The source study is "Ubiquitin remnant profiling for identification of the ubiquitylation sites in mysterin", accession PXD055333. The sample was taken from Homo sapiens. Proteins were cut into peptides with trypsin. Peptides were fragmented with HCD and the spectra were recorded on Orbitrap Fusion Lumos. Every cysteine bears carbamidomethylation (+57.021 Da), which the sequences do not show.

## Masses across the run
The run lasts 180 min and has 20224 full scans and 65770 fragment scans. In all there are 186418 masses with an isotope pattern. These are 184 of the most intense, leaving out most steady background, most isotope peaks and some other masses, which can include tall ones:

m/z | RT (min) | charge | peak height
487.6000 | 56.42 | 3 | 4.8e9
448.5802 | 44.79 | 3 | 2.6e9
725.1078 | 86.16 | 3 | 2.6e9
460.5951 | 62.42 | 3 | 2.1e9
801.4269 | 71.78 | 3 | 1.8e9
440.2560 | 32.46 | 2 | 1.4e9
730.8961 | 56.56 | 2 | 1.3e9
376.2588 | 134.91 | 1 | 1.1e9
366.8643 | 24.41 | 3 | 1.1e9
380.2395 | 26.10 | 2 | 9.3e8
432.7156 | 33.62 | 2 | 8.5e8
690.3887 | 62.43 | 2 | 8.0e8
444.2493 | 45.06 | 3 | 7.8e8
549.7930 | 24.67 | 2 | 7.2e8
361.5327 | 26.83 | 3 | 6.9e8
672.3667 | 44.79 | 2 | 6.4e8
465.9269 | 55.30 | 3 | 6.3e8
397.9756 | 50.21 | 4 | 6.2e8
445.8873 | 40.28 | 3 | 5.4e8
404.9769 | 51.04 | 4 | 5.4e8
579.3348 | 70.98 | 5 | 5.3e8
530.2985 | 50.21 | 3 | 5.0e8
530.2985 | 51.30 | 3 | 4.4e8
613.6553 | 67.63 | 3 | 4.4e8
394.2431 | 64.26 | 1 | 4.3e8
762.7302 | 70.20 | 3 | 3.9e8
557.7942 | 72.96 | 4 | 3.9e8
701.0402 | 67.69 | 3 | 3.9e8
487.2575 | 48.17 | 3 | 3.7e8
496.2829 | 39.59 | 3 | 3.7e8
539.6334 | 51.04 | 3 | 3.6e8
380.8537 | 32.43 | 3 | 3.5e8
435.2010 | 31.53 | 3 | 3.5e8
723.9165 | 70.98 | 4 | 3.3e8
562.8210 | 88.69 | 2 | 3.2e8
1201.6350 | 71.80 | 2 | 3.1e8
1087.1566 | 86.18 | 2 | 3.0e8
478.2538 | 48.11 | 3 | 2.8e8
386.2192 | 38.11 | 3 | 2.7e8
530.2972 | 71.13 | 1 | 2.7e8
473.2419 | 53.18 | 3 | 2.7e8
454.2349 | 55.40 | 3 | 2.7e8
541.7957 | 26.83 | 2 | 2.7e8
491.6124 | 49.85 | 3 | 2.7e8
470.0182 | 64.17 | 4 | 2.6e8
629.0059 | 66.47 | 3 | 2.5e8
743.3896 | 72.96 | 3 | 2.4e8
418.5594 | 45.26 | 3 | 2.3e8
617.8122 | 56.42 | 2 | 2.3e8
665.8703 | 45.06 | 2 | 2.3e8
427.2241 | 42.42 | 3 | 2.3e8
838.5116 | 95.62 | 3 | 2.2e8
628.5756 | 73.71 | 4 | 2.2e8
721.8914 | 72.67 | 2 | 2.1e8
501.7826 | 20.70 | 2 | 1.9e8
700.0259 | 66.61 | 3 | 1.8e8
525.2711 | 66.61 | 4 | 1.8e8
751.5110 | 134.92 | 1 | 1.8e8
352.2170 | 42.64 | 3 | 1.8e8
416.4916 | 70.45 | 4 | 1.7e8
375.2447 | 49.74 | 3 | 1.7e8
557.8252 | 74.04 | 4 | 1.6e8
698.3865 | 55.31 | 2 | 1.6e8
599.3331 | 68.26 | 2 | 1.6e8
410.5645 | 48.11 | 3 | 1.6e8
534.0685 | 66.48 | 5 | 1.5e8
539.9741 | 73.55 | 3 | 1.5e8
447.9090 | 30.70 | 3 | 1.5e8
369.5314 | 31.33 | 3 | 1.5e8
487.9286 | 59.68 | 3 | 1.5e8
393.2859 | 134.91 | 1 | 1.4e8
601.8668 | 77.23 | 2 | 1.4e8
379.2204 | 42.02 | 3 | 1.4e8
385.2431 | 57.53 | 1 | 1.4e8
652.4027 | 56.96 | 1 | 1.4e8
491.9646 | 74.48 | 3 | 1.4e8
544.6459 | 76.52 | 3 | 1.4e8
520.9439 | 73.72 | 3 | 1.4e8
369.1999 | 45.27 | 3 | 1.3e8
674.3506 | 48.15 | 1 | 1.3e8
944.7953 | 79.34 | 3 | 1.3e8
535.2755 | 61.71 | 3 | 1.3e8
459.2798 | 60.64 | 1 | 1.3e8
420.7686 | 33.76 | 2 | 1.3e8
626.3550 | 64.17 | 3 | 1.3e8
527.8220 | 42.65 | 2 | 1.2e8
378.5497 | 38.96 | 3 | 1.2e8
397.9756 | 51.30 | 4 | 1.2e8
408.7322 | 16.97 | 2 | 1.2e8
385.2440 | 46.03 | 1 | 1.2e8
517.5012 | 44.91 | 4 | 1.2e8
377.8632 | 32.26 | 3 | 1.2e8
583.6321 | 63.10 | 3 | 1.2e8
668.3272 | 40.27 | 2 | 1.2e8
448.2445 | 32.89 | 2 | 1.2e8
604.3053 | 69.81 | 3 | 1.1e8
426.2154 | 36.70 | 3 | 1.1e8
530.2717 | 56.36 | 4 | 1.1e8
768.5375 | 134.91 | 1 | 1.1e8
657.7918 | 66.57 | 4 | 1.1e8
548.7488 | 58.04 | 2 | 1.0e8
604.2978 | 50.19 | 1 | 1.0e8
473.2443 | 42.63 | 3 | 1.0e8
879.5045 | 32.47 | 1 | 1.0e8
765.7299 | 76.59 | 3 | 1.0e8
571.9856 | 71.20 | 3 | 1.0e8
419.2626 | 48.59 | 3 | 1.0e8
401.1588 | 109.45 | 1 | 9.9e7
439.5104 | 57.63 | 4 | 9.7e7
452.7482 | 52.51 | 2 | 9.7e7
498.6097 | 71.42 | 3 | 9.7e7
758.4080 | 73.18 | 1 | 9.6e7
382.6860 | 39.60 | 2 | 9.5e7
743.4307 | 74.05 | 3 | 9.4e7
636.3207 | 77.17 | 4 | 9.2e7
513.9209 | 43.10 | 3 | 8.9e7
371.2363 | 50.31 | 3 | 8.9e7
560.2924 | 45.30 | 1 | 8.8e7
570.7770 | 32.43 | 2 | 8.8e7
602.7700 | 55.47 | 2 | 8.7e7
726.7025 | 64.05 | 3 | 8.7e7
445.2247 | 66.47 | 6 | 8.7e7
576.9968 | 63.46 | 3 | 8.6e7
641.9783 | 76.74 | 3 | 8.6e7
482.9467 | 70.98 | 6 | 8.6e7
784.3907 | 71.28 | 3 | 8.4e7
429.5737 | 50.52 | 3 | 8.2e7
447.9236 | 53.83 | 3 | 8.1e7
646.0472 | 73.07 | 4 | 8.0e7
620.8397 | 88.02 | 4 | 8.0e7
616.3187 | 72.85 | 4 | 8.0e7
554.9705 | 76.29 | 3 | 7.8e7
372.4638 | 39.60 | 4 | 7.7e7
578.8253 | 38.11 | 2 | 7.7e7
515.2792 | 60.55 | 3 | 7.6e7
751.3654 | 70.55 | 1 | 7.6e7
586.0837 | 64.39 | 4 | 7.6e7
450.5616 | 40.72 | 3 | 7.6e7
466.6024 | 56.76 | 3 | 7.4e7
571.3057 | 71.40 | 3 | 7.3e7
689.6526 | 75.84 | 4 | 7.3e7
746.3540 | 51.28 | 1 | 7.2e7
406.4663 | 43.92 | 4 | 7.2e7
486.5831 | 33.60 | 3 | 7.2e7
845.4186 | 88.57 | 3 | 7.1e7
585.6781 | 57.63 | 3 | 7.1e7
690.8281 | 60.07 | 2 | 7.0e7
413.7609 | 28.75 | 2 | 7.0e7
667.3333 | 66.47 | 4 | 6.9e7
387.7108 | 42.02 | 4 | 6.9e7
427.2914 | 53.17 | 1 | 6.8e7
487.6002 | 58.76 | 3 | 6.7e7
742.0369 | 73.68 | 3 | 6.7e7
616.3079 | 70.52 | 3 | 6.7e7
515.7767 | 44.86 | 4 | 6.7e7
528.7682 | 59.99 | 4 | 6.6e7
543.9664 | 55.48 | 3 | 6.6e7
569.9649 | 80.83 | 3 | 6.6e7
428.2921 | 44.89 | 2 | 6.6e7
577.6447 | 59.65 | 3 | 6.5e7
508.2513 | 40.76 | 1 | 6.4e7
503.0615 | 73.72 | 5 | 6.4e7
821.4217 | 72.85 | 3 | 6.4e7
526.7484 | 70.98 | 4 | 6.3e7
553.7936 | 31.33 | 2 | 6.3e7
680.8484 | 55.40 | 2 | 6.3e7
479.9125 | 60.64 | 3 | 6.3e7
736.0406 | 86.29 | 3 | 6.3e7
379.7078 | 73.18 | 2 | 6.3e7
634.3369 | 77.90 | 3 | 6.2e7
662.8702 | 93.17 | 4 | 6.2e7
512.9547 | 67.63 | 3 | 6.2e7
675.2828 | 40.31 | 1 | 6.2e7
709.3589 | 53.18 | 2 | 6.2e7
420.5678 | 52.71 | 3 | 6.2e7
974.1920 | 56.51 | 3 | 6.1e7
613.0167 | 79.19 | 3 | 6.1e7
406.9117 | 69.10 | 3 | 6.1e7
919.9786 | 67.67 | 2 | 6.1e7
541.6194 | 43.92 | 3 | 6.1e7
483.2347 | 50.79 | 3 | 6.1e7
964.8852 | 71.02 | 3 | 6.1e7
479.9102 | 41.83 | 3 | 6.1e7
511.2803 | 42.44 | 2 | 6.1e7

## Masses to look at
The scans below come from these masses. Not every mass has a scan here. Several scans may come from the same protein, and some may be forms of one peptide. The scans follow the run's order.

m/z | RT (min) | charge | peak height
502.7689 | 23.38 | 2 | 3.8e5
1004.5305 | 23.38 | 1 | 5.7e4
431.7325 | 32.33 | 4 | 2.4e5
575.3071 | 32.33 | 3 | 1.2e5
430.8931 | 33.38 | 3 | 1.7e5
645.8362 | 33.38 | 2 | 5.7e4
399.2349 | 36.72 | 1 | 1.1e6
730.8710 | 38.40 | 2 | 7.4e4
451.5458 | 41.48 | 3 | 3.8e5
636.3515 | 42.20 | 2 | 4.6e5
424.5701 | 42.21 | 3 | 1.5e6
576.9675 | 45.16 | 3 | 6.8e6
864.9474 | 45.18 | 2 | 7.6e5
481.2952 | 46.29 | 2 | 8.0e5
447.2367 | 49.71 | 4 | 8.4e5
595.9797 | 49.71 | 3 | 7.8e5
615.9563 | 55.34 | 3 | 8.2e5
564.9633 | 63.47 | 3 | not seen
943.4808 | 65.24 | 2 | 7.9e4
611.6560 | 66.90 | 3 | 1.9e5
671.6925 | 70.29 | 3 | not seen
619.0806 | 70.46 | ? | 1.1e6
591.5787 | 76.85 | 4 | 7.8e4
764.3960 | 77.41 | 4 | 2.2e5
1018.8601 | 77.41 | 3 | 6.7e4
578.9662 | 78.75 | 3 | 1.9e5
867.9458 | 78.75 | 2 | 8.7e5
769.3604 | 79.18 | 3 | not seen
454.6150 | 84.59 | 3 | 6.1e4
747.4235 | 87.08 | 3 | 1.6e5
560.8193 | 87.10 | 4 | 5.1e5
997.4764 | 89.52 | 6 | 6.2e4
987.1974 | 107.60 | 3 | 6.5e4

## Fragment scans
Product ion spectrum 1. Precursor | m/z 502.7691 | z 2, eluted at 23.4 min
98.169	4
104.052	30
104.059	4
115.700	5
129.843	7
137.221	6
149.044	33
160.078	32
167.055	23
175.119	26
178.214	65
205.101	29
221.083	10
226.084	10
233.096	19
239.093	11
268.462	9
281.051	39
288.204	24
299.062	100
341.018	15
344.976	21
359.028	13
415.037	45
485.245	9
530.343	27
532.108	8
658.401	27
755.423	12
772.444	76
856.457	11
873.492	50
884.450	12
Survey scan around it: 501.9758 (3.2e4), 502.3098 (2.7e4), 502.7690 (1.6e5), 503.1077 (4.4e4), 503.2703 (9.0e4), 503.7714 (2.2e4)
Possible sequences: {"MTNQK[GG]IR": "99%"}
Source protein: Renin receptor (ATP6AP2, O75787)
Peak identities:
  104.052 Imm-M
  175.119 y1
  205.101 a2
  233.096 b2
  288.204 y2
  485.245 internal NQK[GG]
  530.343 y3
  658.401 y4
  755.423 y5-NH3
  772.444 y5
  873.492 y6

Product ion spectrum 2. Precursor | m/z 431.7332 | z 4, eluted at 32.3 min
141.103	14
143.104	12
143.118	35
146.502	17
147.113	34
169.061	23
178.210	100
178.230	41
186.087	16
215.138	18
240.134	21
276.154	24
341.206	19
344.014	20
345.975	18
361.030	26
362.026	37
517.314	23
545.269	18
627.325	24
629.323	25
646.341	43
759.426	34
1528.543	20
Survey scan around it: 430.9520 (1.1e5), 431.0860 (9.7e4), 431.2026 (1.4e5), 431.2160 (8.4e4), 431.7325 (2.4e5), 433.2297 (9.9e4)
Possible sequences: {"GQEHVK[GG]TALENQKK": "90%"}
Source protein: Syntaxin-4 (STX4, Q12846)
Peak identities:
  147.113 y1
  169.061 b2-NH3
  186.087 b2
  517.314 y4
  629.323 y5-NH3
  646.341 y5
  759.426 y6

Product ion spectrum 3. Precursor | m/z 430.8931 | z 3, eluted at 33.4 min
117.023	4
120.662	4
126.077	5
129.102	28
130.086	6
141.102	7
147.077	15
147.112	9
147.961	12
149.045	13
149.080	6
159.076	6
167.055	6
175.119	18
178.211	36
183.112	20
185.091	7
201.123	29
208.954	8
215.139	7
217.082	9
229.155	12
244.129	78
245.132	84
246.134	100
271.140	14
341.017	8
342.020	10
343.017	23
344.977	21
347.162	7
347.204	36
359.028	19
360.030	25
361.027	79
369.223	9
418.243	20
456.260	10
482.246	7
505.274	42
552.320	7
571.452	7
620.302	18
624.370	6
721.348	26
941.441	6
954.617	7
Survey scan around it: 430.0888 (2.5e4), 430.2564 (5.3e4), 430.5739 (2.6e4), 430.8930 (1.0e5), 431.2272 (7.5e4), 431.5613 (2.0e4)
Possible sequences: {"EVVK[GG]TDSAATR": "99%"}
Source protein: Zinc finger protein ZPR1 (ZPR1, O75312)
Peak identities:
  175.119 y1
  201.123 a2
  244.129 internal AAT
  347.204 y3
  418.243 y4
  482.246 y8++
  505.274 y5
  552.320 b4-H2O
  620.302 y6
  721.348 y7

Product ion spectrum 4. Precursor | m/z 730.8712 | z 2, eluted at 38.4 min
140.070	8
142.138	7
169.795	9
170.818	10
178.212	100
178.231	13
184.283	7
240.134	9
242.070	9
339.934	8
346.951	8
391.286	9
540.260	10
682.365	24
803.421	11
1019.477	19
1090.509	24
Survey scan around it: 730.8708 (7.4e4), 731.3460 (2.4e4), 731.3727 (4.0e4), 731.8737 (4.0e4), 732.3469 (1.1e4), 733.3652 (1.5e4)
Possible sequences: {"VSAIASEGK[GG]AEER": "60%"}
Source protein: Negative elongation factor B (NELFB, Q8WX92), if the peptide is right
Peak identities:
  240.134 b3-H2O
  1019.477 y8
  1090.509 y9

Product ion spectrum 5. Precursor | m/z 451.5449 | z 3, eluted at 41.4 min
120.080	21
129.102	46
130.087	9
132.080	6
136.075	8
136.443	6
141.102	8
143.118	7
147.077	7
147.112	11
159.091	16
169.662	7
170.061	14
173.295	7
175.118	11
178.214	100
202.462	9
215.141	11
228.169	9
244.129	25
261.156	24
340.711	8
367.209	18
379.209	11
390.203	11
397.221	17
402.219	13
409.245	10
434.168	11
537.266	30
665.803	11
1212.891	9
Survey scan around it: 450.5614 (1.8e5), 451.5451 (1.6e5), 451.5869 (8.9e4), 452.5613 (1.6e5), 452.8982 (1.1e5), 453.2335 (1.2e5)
Possible sequences: none found

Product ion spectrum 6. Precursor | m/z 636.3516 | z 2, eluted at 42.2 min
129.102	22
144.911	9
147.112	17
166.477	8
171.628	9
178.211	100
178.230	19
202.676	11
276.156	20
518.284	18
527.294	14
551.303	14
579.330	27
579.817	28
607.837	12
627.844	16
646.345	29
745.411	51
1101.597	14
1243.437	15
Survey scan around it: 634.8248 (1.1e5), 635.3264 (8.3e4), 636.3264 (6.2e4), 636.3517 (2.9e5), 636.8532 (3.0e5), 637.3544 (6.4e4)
Possible sequences: {"LGNK[GG]VQELEK": "99%"}
Source protein: Syntaxin-4 (STX4, Q12846)
Peak identities:
  129.102 y1-H2O
  147.112 y1
  276.156 y2
  518.284 y4
  527.294 b4
  551.303 y8++
  579.817 y9++
  627.844 prec-NH3++
  646.345 y5
  745.411 y6
  1101.597 y8

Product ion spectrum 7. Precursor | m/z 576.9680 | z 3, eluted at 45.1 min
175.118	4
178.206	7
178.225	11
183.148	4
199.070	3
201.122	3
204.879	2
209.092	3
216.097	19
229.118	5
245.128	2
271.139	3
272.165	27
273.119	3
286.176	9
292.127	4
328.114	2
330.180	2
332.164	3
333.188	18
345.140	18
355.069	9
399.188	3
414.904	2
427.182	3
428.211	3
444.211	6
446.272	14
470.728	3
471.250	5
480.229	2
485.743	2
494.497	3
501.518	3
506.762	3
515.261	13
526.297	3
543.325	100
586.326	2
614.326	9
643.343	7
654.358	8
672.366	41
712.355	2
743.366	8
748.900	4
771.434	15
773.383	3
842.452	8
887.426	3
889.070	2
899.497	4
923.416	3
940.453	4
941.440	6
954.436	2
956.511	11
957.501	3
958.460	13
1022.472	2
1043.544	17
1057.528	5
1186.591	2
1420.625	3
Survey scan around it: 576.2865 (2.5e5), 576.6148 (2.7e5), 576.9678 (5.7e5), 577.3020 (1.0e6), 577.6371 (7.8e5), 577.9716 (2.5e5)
Possible sequences: {"TNEVK[GG]SGGAVEPLGTR": "99%"}
Source protein: Zinc finger protein ZPR1 (ZPR1, O75312)
Peak identities:
  175.118 y1
  199.070 b2-NH3
  201.122 internal EV-CO
  216.097 b2
  229.118 internal EV
  272.165 y5++
  273.119 internal SGGA
  328.114 b3-NH3
  333.188 y3
  345.140 b3
  427.182 b4-NH3
  444.211 b4
  446.272 y4
  470.728 b9-H2O++
  526.297 y5-NH3
  543.325 y5
  643.343 y12++
  654.358 y6-H2O
  672.366 y6
  748.900 y14-NH3++
  771.434 y7
  773.383 b6
  887.426 b8
  899.497 y9
  940.453 b9-H2O
  941.440 b9-NH3
  956.511 y10
  958.460 b9
  1043.544 y11
  1057.528 b10

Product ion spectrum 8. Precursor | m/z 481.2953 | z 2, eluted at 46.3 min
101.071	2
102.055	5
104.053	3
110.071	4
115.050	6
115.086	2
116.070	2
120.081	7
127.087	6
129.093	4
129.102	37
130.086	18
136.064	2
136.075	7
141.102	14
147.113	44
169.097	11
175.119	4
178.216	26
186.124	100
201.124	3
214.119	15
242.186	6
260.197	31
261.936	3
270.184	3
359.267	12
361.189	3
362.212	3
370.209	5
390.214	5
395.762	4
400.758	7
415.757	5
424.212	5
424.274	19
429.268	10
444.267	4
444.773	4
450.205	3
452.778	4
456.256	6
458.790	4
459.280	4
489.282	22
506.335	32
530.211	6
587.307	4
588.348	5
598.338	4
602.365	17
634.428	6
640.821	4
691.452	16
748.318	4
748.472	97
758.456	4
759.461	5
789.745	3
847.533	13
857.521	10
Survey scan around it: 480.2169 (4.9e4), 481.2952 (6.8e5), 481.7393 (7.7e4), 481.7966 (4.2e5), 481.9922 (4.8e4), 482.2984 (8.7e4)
Possible sequences: {"NVK[GG]FVLK": "99%"}
Source protein: Translocon-associated protein subunit gamma (SSR3, Q9UNL2)
Peak identities:
  120.081 Imm-F
  129.102 y1-H2O
  130.086 y1-NH3
  147.113 y1
  186.124 a2
  214.119 b2
  242.186 y2-H2O
  260.197 y2
  359.267 y3
  390.214 internal K[GG]F
  415.757 y6-NH3++
  424.274 y6++
  456.256 b3
  489.282 internal VK[GG]F
  506.335 y4
  588.348 internal VK[GG]FV
  602.365 internal K[GG]FVL
  748.472 y5
  847.533 y6

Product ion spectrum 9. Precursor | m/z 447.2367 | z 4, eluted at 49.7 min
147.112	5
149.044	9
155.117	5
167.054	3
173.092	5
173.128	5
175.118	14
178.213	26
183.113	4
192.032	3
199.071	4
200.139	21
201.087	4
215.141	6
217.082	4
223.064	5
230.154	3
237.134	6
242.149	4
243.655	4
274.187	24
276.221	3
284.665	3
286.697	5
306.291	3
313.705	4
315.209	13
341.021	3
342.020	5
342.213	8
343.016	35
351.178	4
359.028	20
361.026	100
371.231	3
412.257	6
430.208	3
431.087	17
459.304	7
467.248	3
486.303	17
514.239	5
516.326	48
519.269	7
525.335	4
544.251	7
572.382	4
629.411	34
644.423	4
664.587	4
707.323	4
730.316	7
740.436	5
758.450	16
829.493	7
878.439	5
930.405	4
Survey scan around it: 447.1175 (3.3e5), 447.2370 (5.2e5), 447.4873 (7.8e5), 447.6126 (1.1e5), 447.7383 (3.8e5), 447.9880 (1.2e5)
Possible sequences: {"NIVHNYSEAEIK[GG]VR": "90%"}
Source protein: Epsin-1 (EPN1, Q9Y6I3) (or a close relative)
Peak identities:
  175.118 y1
  200.139 a2
  274.187 y2
  315.209 y4++
  351.178 internal VHN
  514.239 internal VHNY
  516.326 y3
  629.411 y4
  740.436 y5-H2O
  758.450 y5
  829.493 y6

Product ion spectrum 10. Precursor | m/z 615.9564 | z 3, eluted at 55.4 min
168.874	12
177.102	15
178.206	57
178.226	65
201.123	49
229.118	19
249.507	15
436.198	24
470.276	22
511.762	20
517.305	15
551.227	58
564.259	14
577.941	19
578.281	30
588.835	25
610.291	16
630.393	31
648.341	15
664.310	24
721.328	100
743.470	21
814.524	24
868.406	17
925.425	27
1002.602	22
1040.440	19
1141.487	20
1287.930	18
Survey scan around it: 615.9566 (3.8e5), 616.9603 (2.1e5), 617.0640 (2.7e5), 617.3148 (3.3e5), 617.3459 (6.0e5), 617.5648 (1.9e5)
Possible sequences: {"HPDLK[GG]TDGFGIDTCR": "99%"}
Source protein: Calpain small subunit 1 (CAPNS1, P04632)
Peak identities:
  436.198 y3
  551.227 y4
  610.291 prec-NH3+++
  664.310 y5
  721.328 y6
  868.406 y7
  925.425 y8
  1040.440 y9
  1141.487 y10

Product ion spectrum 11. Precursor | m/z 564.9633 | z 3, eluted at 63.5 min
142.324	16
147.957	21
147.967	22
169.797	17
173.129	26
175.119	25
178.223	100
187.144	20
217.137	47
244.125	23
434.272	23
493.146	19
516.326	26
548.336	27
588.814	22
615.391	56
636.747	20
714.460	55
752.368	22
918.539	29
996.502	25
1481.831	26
Possible sequences: {"MLGTEGGEGFVVK[GG]VR": "90%"}
Source protein: Heterogeneous nuclear ribonucleoprotein H (HNRNPH1, P31943)
Peak identities:
  175.119 y1
  217.137 a2
  516.326 y3
  615.391 y4
  714.460 y5
  918.539 y7

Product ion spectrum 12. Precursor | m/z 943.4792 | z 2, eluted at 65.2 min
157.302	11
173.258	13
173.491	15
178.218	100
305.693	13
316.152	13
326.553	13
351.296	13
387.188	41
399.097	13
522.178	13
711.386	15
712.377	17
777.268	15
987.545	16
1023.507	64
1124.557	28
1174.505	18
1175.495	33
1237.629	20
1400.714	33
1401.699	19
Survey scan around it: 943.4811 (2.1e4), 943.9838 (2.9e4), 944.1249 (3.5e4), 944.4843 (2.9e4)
Possible sequences: {"DTVAVYLTPESK[GG]SSFK": "75%", "DTVAVYLTPESKSSFK[GG]": "15%"}
These differ only in where the modification sits.
Source protein: Exocyst complex component 2 (EXOC2, Q96KP1)
Peak identities (first sequence):
  316.152 b3
  387.188 b4
  1023.507 y8
  1124.557 y9
  1237.629 y10
  1400.714 y11
  1401.699 b12-NH3

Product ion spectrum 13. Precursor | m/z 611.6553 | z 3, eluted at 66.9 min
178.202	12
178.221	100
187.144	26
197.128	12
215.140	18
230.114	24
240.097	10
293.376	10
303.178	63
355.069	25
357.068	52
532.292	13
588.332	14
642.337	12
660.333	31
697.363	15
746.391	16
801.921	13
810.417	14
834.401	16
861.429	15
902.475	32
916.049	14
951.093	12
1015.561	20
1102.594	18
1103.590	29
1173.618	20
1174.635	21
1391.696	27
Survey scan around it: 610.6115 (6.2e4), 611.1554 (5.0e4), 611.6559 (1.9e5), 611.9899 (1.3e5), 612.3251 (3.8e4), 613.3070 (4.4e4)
Possible sequences: {"ITQVSMASLK[GG]ELDQR": "99%"}
Source protein: Exocyst complex component 2 (EXOC2, Q96KP1)
Peak identities:
  187.144 a2
  197.128 b2-H2O
  215.140 b2
  303.178 y2
  642.337 b6-H2O
  660.333 b6
  902.475 y6
  1015.561 y7
  1102.594 y8
  1173.618 b10
  1391.696 y11

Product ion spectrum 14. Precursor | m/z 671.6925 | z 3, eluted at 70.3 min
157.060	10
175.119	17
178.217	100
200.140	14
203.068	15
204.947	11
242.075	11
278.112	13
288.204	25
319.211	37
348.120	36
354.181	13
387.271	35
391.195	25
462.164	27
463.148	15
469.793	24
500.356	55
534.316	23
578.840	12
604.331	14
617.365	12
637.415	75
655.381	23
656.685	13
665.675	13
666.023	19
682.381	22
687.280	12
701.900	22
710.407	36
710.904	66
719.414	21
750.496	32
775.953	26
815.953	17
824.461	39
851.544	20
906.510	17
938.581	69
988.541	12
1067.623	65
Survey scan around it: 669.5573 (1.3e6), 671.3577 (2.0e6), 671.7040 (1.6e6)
Possible sequences: unassigned

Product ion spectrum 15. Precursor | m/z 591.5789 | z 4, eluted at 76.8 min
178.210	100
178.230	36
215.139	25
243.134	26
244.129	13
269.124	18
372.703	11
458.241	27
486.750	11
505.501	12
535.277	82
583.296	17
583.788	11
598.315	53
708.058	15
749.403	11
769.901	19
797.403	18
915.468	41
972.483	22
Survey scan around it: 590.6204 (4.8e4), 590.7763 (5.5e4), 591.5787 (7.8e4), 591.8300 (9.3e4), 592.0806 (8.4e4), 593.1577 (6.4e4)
Possible sequences: {"ELLLDKLLETPSTLHDQK[GG]R": "60%"}
Source protein: Exocyst complex component 2 (EXOC2, Q96KP1), if the peptide is right
Peak identities:
  215.139 a2
  243.134 b2
  598.315 y9++
  769.901 y12++
  797.403 y5

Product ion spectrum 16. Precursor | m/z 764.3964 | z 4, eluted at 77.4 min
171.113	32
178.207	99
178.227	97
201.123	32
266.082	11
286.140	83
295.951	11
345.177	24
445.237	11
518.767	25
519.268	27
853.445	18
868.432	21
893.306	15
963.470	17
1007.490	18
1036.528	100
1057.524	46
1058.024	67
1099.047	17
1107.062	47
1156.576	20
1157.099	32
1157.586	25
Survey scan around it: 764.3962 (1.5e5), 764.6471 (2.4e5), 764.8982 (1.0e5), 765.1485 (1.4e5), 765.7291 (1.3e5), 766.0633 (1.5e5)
Possible sequences: {"GLDLSSGLVVTSLCK[GG]SSSLPASQNNLRH": "90%"}
Source protein: ADP-ribosylation factor-like protein 2-binding protein (ARL2BP, Q9Y2Y0)
Peak identities:
  171.113 b2
  201.123 internal LS
  286.140 b3
  345.177 internal LSSG
  518.767 y9++
  519.268 y9++ isotope
  868.432 y7
  963.470 y16++
  1036.528 y9
  1057.524 y18++
  1058.024 y18++ isotope
  1107.062 y19++
  1156.576 y20++

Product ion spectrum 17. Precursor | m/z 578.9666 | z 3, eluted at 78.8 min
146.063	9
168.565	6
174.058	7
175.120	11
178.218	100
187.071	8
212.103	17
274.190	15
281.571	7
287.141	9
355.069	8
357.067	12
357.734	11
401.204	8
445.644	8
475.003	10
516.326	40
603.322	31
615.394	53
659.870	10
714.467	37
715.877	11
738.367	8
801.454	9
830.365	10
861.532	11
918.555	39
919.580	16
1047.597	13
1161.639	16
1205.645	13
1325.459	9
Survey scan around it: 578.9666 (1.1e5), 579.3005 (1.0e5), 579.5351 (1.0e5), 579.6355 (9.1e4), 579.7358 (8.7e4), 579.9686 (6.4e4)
Against scan 11, the neutral mass is about 42.01 Da heavier. Shared peaks include that scan's y1, y3, y4, y5 and y7.
Possible sequences: {"[Acetyl]-MLGTEGGEGFVVK[GG]VR": "99%"}
Source protein: Heterogeneous nuclear ribonucleoprotein H (HNRNPH1, P31943)
Peak identities:
  146.063 a1
  174.058 b1
  175.120 y1
  187.071 internal EG
  274.190 y2
  287.141 b2
  357.734 y5++
  401.204 internal LGTE
  516.326 y3
  615.394 y4
  714.467 y5
  715.877 y13-H2O++
  861.532 y6
  918.555 y7
  1047.597 y8
  1161.639 y10

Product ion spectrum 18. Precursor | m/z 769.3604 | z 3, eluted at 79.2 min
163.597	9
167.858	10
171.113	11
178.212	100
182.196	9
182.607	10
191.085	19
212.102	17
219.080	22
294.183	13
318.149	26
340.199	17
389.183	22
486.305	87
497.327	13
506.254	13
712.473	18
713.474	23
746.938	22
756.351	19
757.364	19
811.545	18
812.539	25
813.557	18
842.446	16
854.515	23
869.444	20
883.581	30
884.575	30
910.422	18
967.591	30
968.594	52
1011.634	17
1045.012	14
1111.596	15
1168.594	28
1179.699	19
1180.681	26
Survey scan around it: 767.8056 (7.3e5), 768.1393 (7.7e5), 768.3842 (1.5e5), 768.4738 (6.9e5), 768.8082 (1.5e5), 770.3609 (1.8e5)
Possible sequences: {"SMVAVMDSDTTGK[GG]LGFEEFK": "90%"}
Source protein: Calpain small subunit 1 (CAPNS1, P04632)
Peak identities:
  191.085 a2
  219.080 b2
  294.183 y2
  318.149 b3
  389.183 b4
  756.351 y6
  869.444 y7
  1111.596 y8
  1168.594 y9

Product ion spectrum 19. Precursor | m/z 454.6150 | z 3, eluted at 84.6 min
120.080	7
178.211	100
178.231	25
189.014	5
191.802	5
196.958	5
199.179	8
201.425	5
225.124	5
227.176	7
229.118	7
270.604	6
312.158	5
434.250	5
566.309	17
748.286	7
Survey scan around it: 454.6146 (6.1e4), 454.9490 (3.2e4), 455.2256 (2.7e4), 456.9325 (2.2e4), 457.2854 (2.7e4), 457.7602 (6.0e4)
Possible sequences: {"LLLTK[GG]IPFFR": "60%"}
Source protein: Zinc finger protein ZPR1 (ZPR1, O75312), if the peptide is right
Peak identities:
  120.080 Imm-F
  199.179 a2
  227.176 b2
  566.309 y4

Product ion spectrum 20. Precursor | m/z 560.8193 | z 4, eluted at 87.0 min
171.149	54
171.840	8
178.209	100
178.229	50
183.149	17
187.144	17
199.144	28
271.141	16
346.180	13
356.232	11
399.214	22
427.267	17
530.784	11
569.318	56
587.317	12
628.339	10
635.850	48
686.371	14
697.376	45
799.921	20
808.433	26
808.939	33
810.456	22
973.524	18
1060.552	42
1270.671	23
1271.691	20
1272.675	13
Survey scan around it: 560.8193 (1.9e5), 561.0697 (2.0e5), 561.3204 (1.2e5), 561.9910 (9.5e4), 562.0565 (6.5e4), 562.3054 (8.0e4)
Possible sequences: {"VVAK[GG]LPFTPLSYIQGLSHR": "99%"}
Source protein: Calcium load-activated calcium channel (TMCO1, Q9UM00)
Peak identities:
  171.149 a2
  199.144 b2
  356.232 internal K[GG]L
  399.214 y3
  427.267 internal AK[GG]L
  530.784 y9++
  569.318 y5
  587.317 y10++
  635.850 y11++
  686.371 y12++
  697.376 y6
  799.921 y14-NH3++
  808.433 y14++
  808.939 y14++ isotope
  810.456 y7
  973.524 y8
  1060.552 y9
  1270.671 y11

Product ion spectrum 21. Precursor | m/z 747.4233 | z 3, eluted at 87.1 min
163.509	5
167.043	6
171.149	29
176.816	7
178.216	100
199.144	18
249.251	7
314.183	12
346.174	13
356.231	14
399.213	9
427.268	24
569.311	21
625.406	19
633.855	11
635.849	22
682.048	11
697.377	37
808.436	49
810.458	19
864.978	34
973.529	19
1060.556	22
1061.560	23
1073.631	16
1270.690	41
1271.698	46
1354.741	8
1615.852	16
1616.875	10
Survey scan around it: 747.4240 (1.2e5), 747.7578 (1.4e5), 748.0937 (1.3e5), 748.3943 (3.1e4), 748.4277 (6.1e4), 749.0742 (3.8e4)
The same neutral mass as scan 20, in a different charge state and at about the same time. The peaks in common include that scan's y5, y6, y7, y8, y9, y11, y11++ and y14++.
Possible sequences: {"VVAK[GG]LPFTPLSYIQGLSHR": "99%"}
Source protein: Calcium load-activated calcium channel (TMCO1, Q9UM00)
Peak identities:
  171.149 a2
  199.144 b2
  314.183 internal AK[GG]
  346.174 internal PFT
  356.231 internal K[GG]L
  399.213 y3
  427.268 internal AK[GG]L
  569.311 y5
  625.406 b5
  635.849 y11++
  697.377 y6
  808.436 y14++
  810.458 y7
  864.978 b15++
  973.529 y8
  1060.556 y9
  1061.560 y9 isotope
  1270.690 y11
  1271.698 y11 isotope
  1615.852 y14

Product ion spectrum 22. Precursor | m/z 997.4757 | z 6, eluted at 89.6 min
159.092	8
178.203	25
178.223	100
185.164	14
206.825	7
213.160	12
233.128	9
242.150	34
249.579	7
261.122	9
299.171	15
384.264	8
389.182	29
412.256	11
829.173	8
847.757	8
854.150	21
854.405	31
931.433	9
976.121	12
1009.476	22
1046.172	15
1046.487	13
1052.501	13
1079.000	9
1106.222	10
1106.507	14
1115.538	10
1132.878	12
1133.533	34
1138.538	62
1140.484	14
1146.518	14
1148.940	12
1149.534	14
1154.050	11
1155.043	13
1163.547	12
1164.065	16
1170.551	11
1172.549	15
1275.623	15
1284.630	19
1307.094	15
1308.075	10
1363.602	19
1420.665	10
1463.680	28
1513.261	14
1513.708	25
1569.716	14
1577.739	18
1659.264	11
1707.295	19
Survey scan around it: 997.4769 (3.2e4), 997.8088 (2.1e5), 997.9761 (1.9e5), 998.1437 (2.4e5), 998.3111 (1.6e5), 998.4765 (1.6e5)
Possible sequences: unidentified

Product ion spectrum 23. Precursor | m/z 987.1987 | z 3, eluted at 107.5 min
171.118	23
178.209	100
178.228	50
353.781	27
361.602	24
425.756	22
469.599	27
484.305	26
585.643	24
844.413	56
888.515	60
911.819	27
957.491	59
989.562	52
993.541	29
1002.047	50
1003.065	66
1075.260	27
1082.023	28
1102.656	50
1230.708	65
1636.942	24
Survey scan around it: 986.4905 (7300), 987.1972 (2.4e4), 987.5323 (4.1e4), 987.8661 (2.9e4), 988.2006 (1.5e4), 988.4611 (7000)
Possible sequences: {"IPELDFEIPAFSQK[GG]GALTTVEGLITR": "60%"}
Source protein: Zinc finger protein ZPR1 (ZPR1, O75312), if the peptide is right
Peak identities:
  844.413 b7
  888.515 y8
  957.491 b8
  989.562 y9
  993.541 y18-NH3++
  1002.047 y18++
  1102.656 y10
  1230.708 y12

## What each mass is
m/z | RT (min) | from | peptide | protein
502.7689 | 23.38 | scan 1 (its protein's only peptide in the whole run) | MTNQK[GG]IR | ATP6AP2 (rests on one peptide)
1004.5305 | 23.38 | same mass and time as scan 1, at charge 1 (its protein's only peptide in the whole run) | MTNQK[GG]IR | ATP6AP2 (rests on one peptide)
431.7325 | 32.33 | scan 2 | GQEHVK[GG]TALENQKK | STX4
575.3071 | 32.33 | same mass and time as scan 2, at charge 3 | GQEHVK[GG]TALENQKK | STX4
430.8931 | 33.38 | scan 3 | EVVK[GG]TDSAATR | ZPR1
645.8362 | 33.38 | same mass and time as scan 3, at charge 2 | EVVK[GG]TDSAATR | ZPR1
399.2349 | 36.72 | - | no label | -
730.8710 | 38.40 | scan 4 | VSAIASEGK[GG]AEER (uncertain) | NELFB, if the peptide is right
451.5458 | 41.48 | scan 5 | no label | -
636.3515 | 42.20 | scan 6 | LGNK[GG]VQELEK | STX4
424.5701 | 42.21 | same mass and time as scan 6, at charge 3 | LGNK[GG]VQELEK | STX4
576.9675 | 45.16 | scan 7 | TNEVK[GG]SGGAVEPLGTR | ZPR1
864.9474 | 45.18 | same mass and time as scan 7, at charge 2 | TNEVK[GG]SGGAVEPLGTR | ZPR1
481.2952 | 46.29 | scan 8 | NVK[GG]FVLK | SSR3
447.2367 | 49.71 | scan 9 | NIVHNYSEAEIK[GG]VR | EPN1 (or a close relative)
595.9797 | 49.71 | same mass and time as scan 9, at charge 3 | NIVHNYSEAEIK[GG]VR | EPN1 (or a close relative)
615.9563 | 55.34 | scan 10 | HPDLK[GG]TDGFGIDTCR | CAPNS1
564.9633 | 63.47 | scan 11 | MLGTEGGEGFVVK[GG]VR | HNRNPH1
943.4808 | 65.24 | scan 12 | DTVAVYLTPESK[GG]SSFK (site uncertain) | EXOC2
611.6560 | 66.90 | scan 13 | ITQVSMASLK[GG]ELDQR | EXOC2
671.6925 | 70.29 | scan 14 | no label | -
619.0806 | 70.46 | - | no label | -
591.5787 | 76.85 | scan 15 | ELLLDKLLETPSTLHDQK[GG]R (uncertain) | EXOC2, if the peptide is right
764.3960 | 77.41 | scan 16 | GLDLSSGLVVTSLCK[GG]SSSLPASQNNLRH | ARL2BP
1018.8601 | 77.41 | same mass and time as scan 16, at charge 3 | GLDLSSGLVVTSLCK[GG]SSSLPASQNNLRH | ARL2BP
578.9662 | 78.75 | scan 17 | [Acetyl]-MLGTEGGEGFVVK[GG]VR | HNRNPH1
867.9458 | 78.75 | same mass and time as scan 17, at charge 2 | [Acetyl]-MLGTEGGEGFVVK[GG]VR | HNRNPH1
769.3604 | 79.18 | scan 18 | SMVAVMDSDTTGK[GG]LGFEEFK | CAPNS1
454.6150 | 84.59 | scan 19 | LLLTK[GG]IPFFR (uncertain) | ZPR1, if the peptide is right
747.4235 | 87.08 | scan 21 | VVAK[GG]LPFTPLSYIQGLSHR | TMCO1
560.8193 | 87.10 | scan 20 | VVAK[GG]LPFTPLSYIQGLSHR | TMCO1
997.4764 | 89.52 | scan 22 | no label | -
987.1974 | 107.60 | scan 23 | IPELDFEIPAFSQK[GG]GALTTVEGLITR (uncertain) | ZPR1, if the peptide is right

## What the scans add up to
- Scans 2 and 6: 2 peptides of Syntaxin-4 (STX4, Q12846). These scans cover residues 55-64 and 255-268 of its 297 residues.
- Scans 3 and 7: 2 peptides of Zinc finger protein ZPR1 (ZPR1, O75312). These scans cover residues 116-126 and 295-310 of its 459 residues. Scans 19 and 23 may belong here too.
- Scans 10 and 18: 2 peptides of Calpain small subunit 1 (CAPNS1, P04632). These scans cover residues 131-165 of its 268 residues.
- Scans 12 and 13: 2 peptides of Exocyst complex component 2 (EXOC2, Q96KP1). These scans cover residues 744-758 and 863-878 of its 924 residues. Scan 15 may belong here too.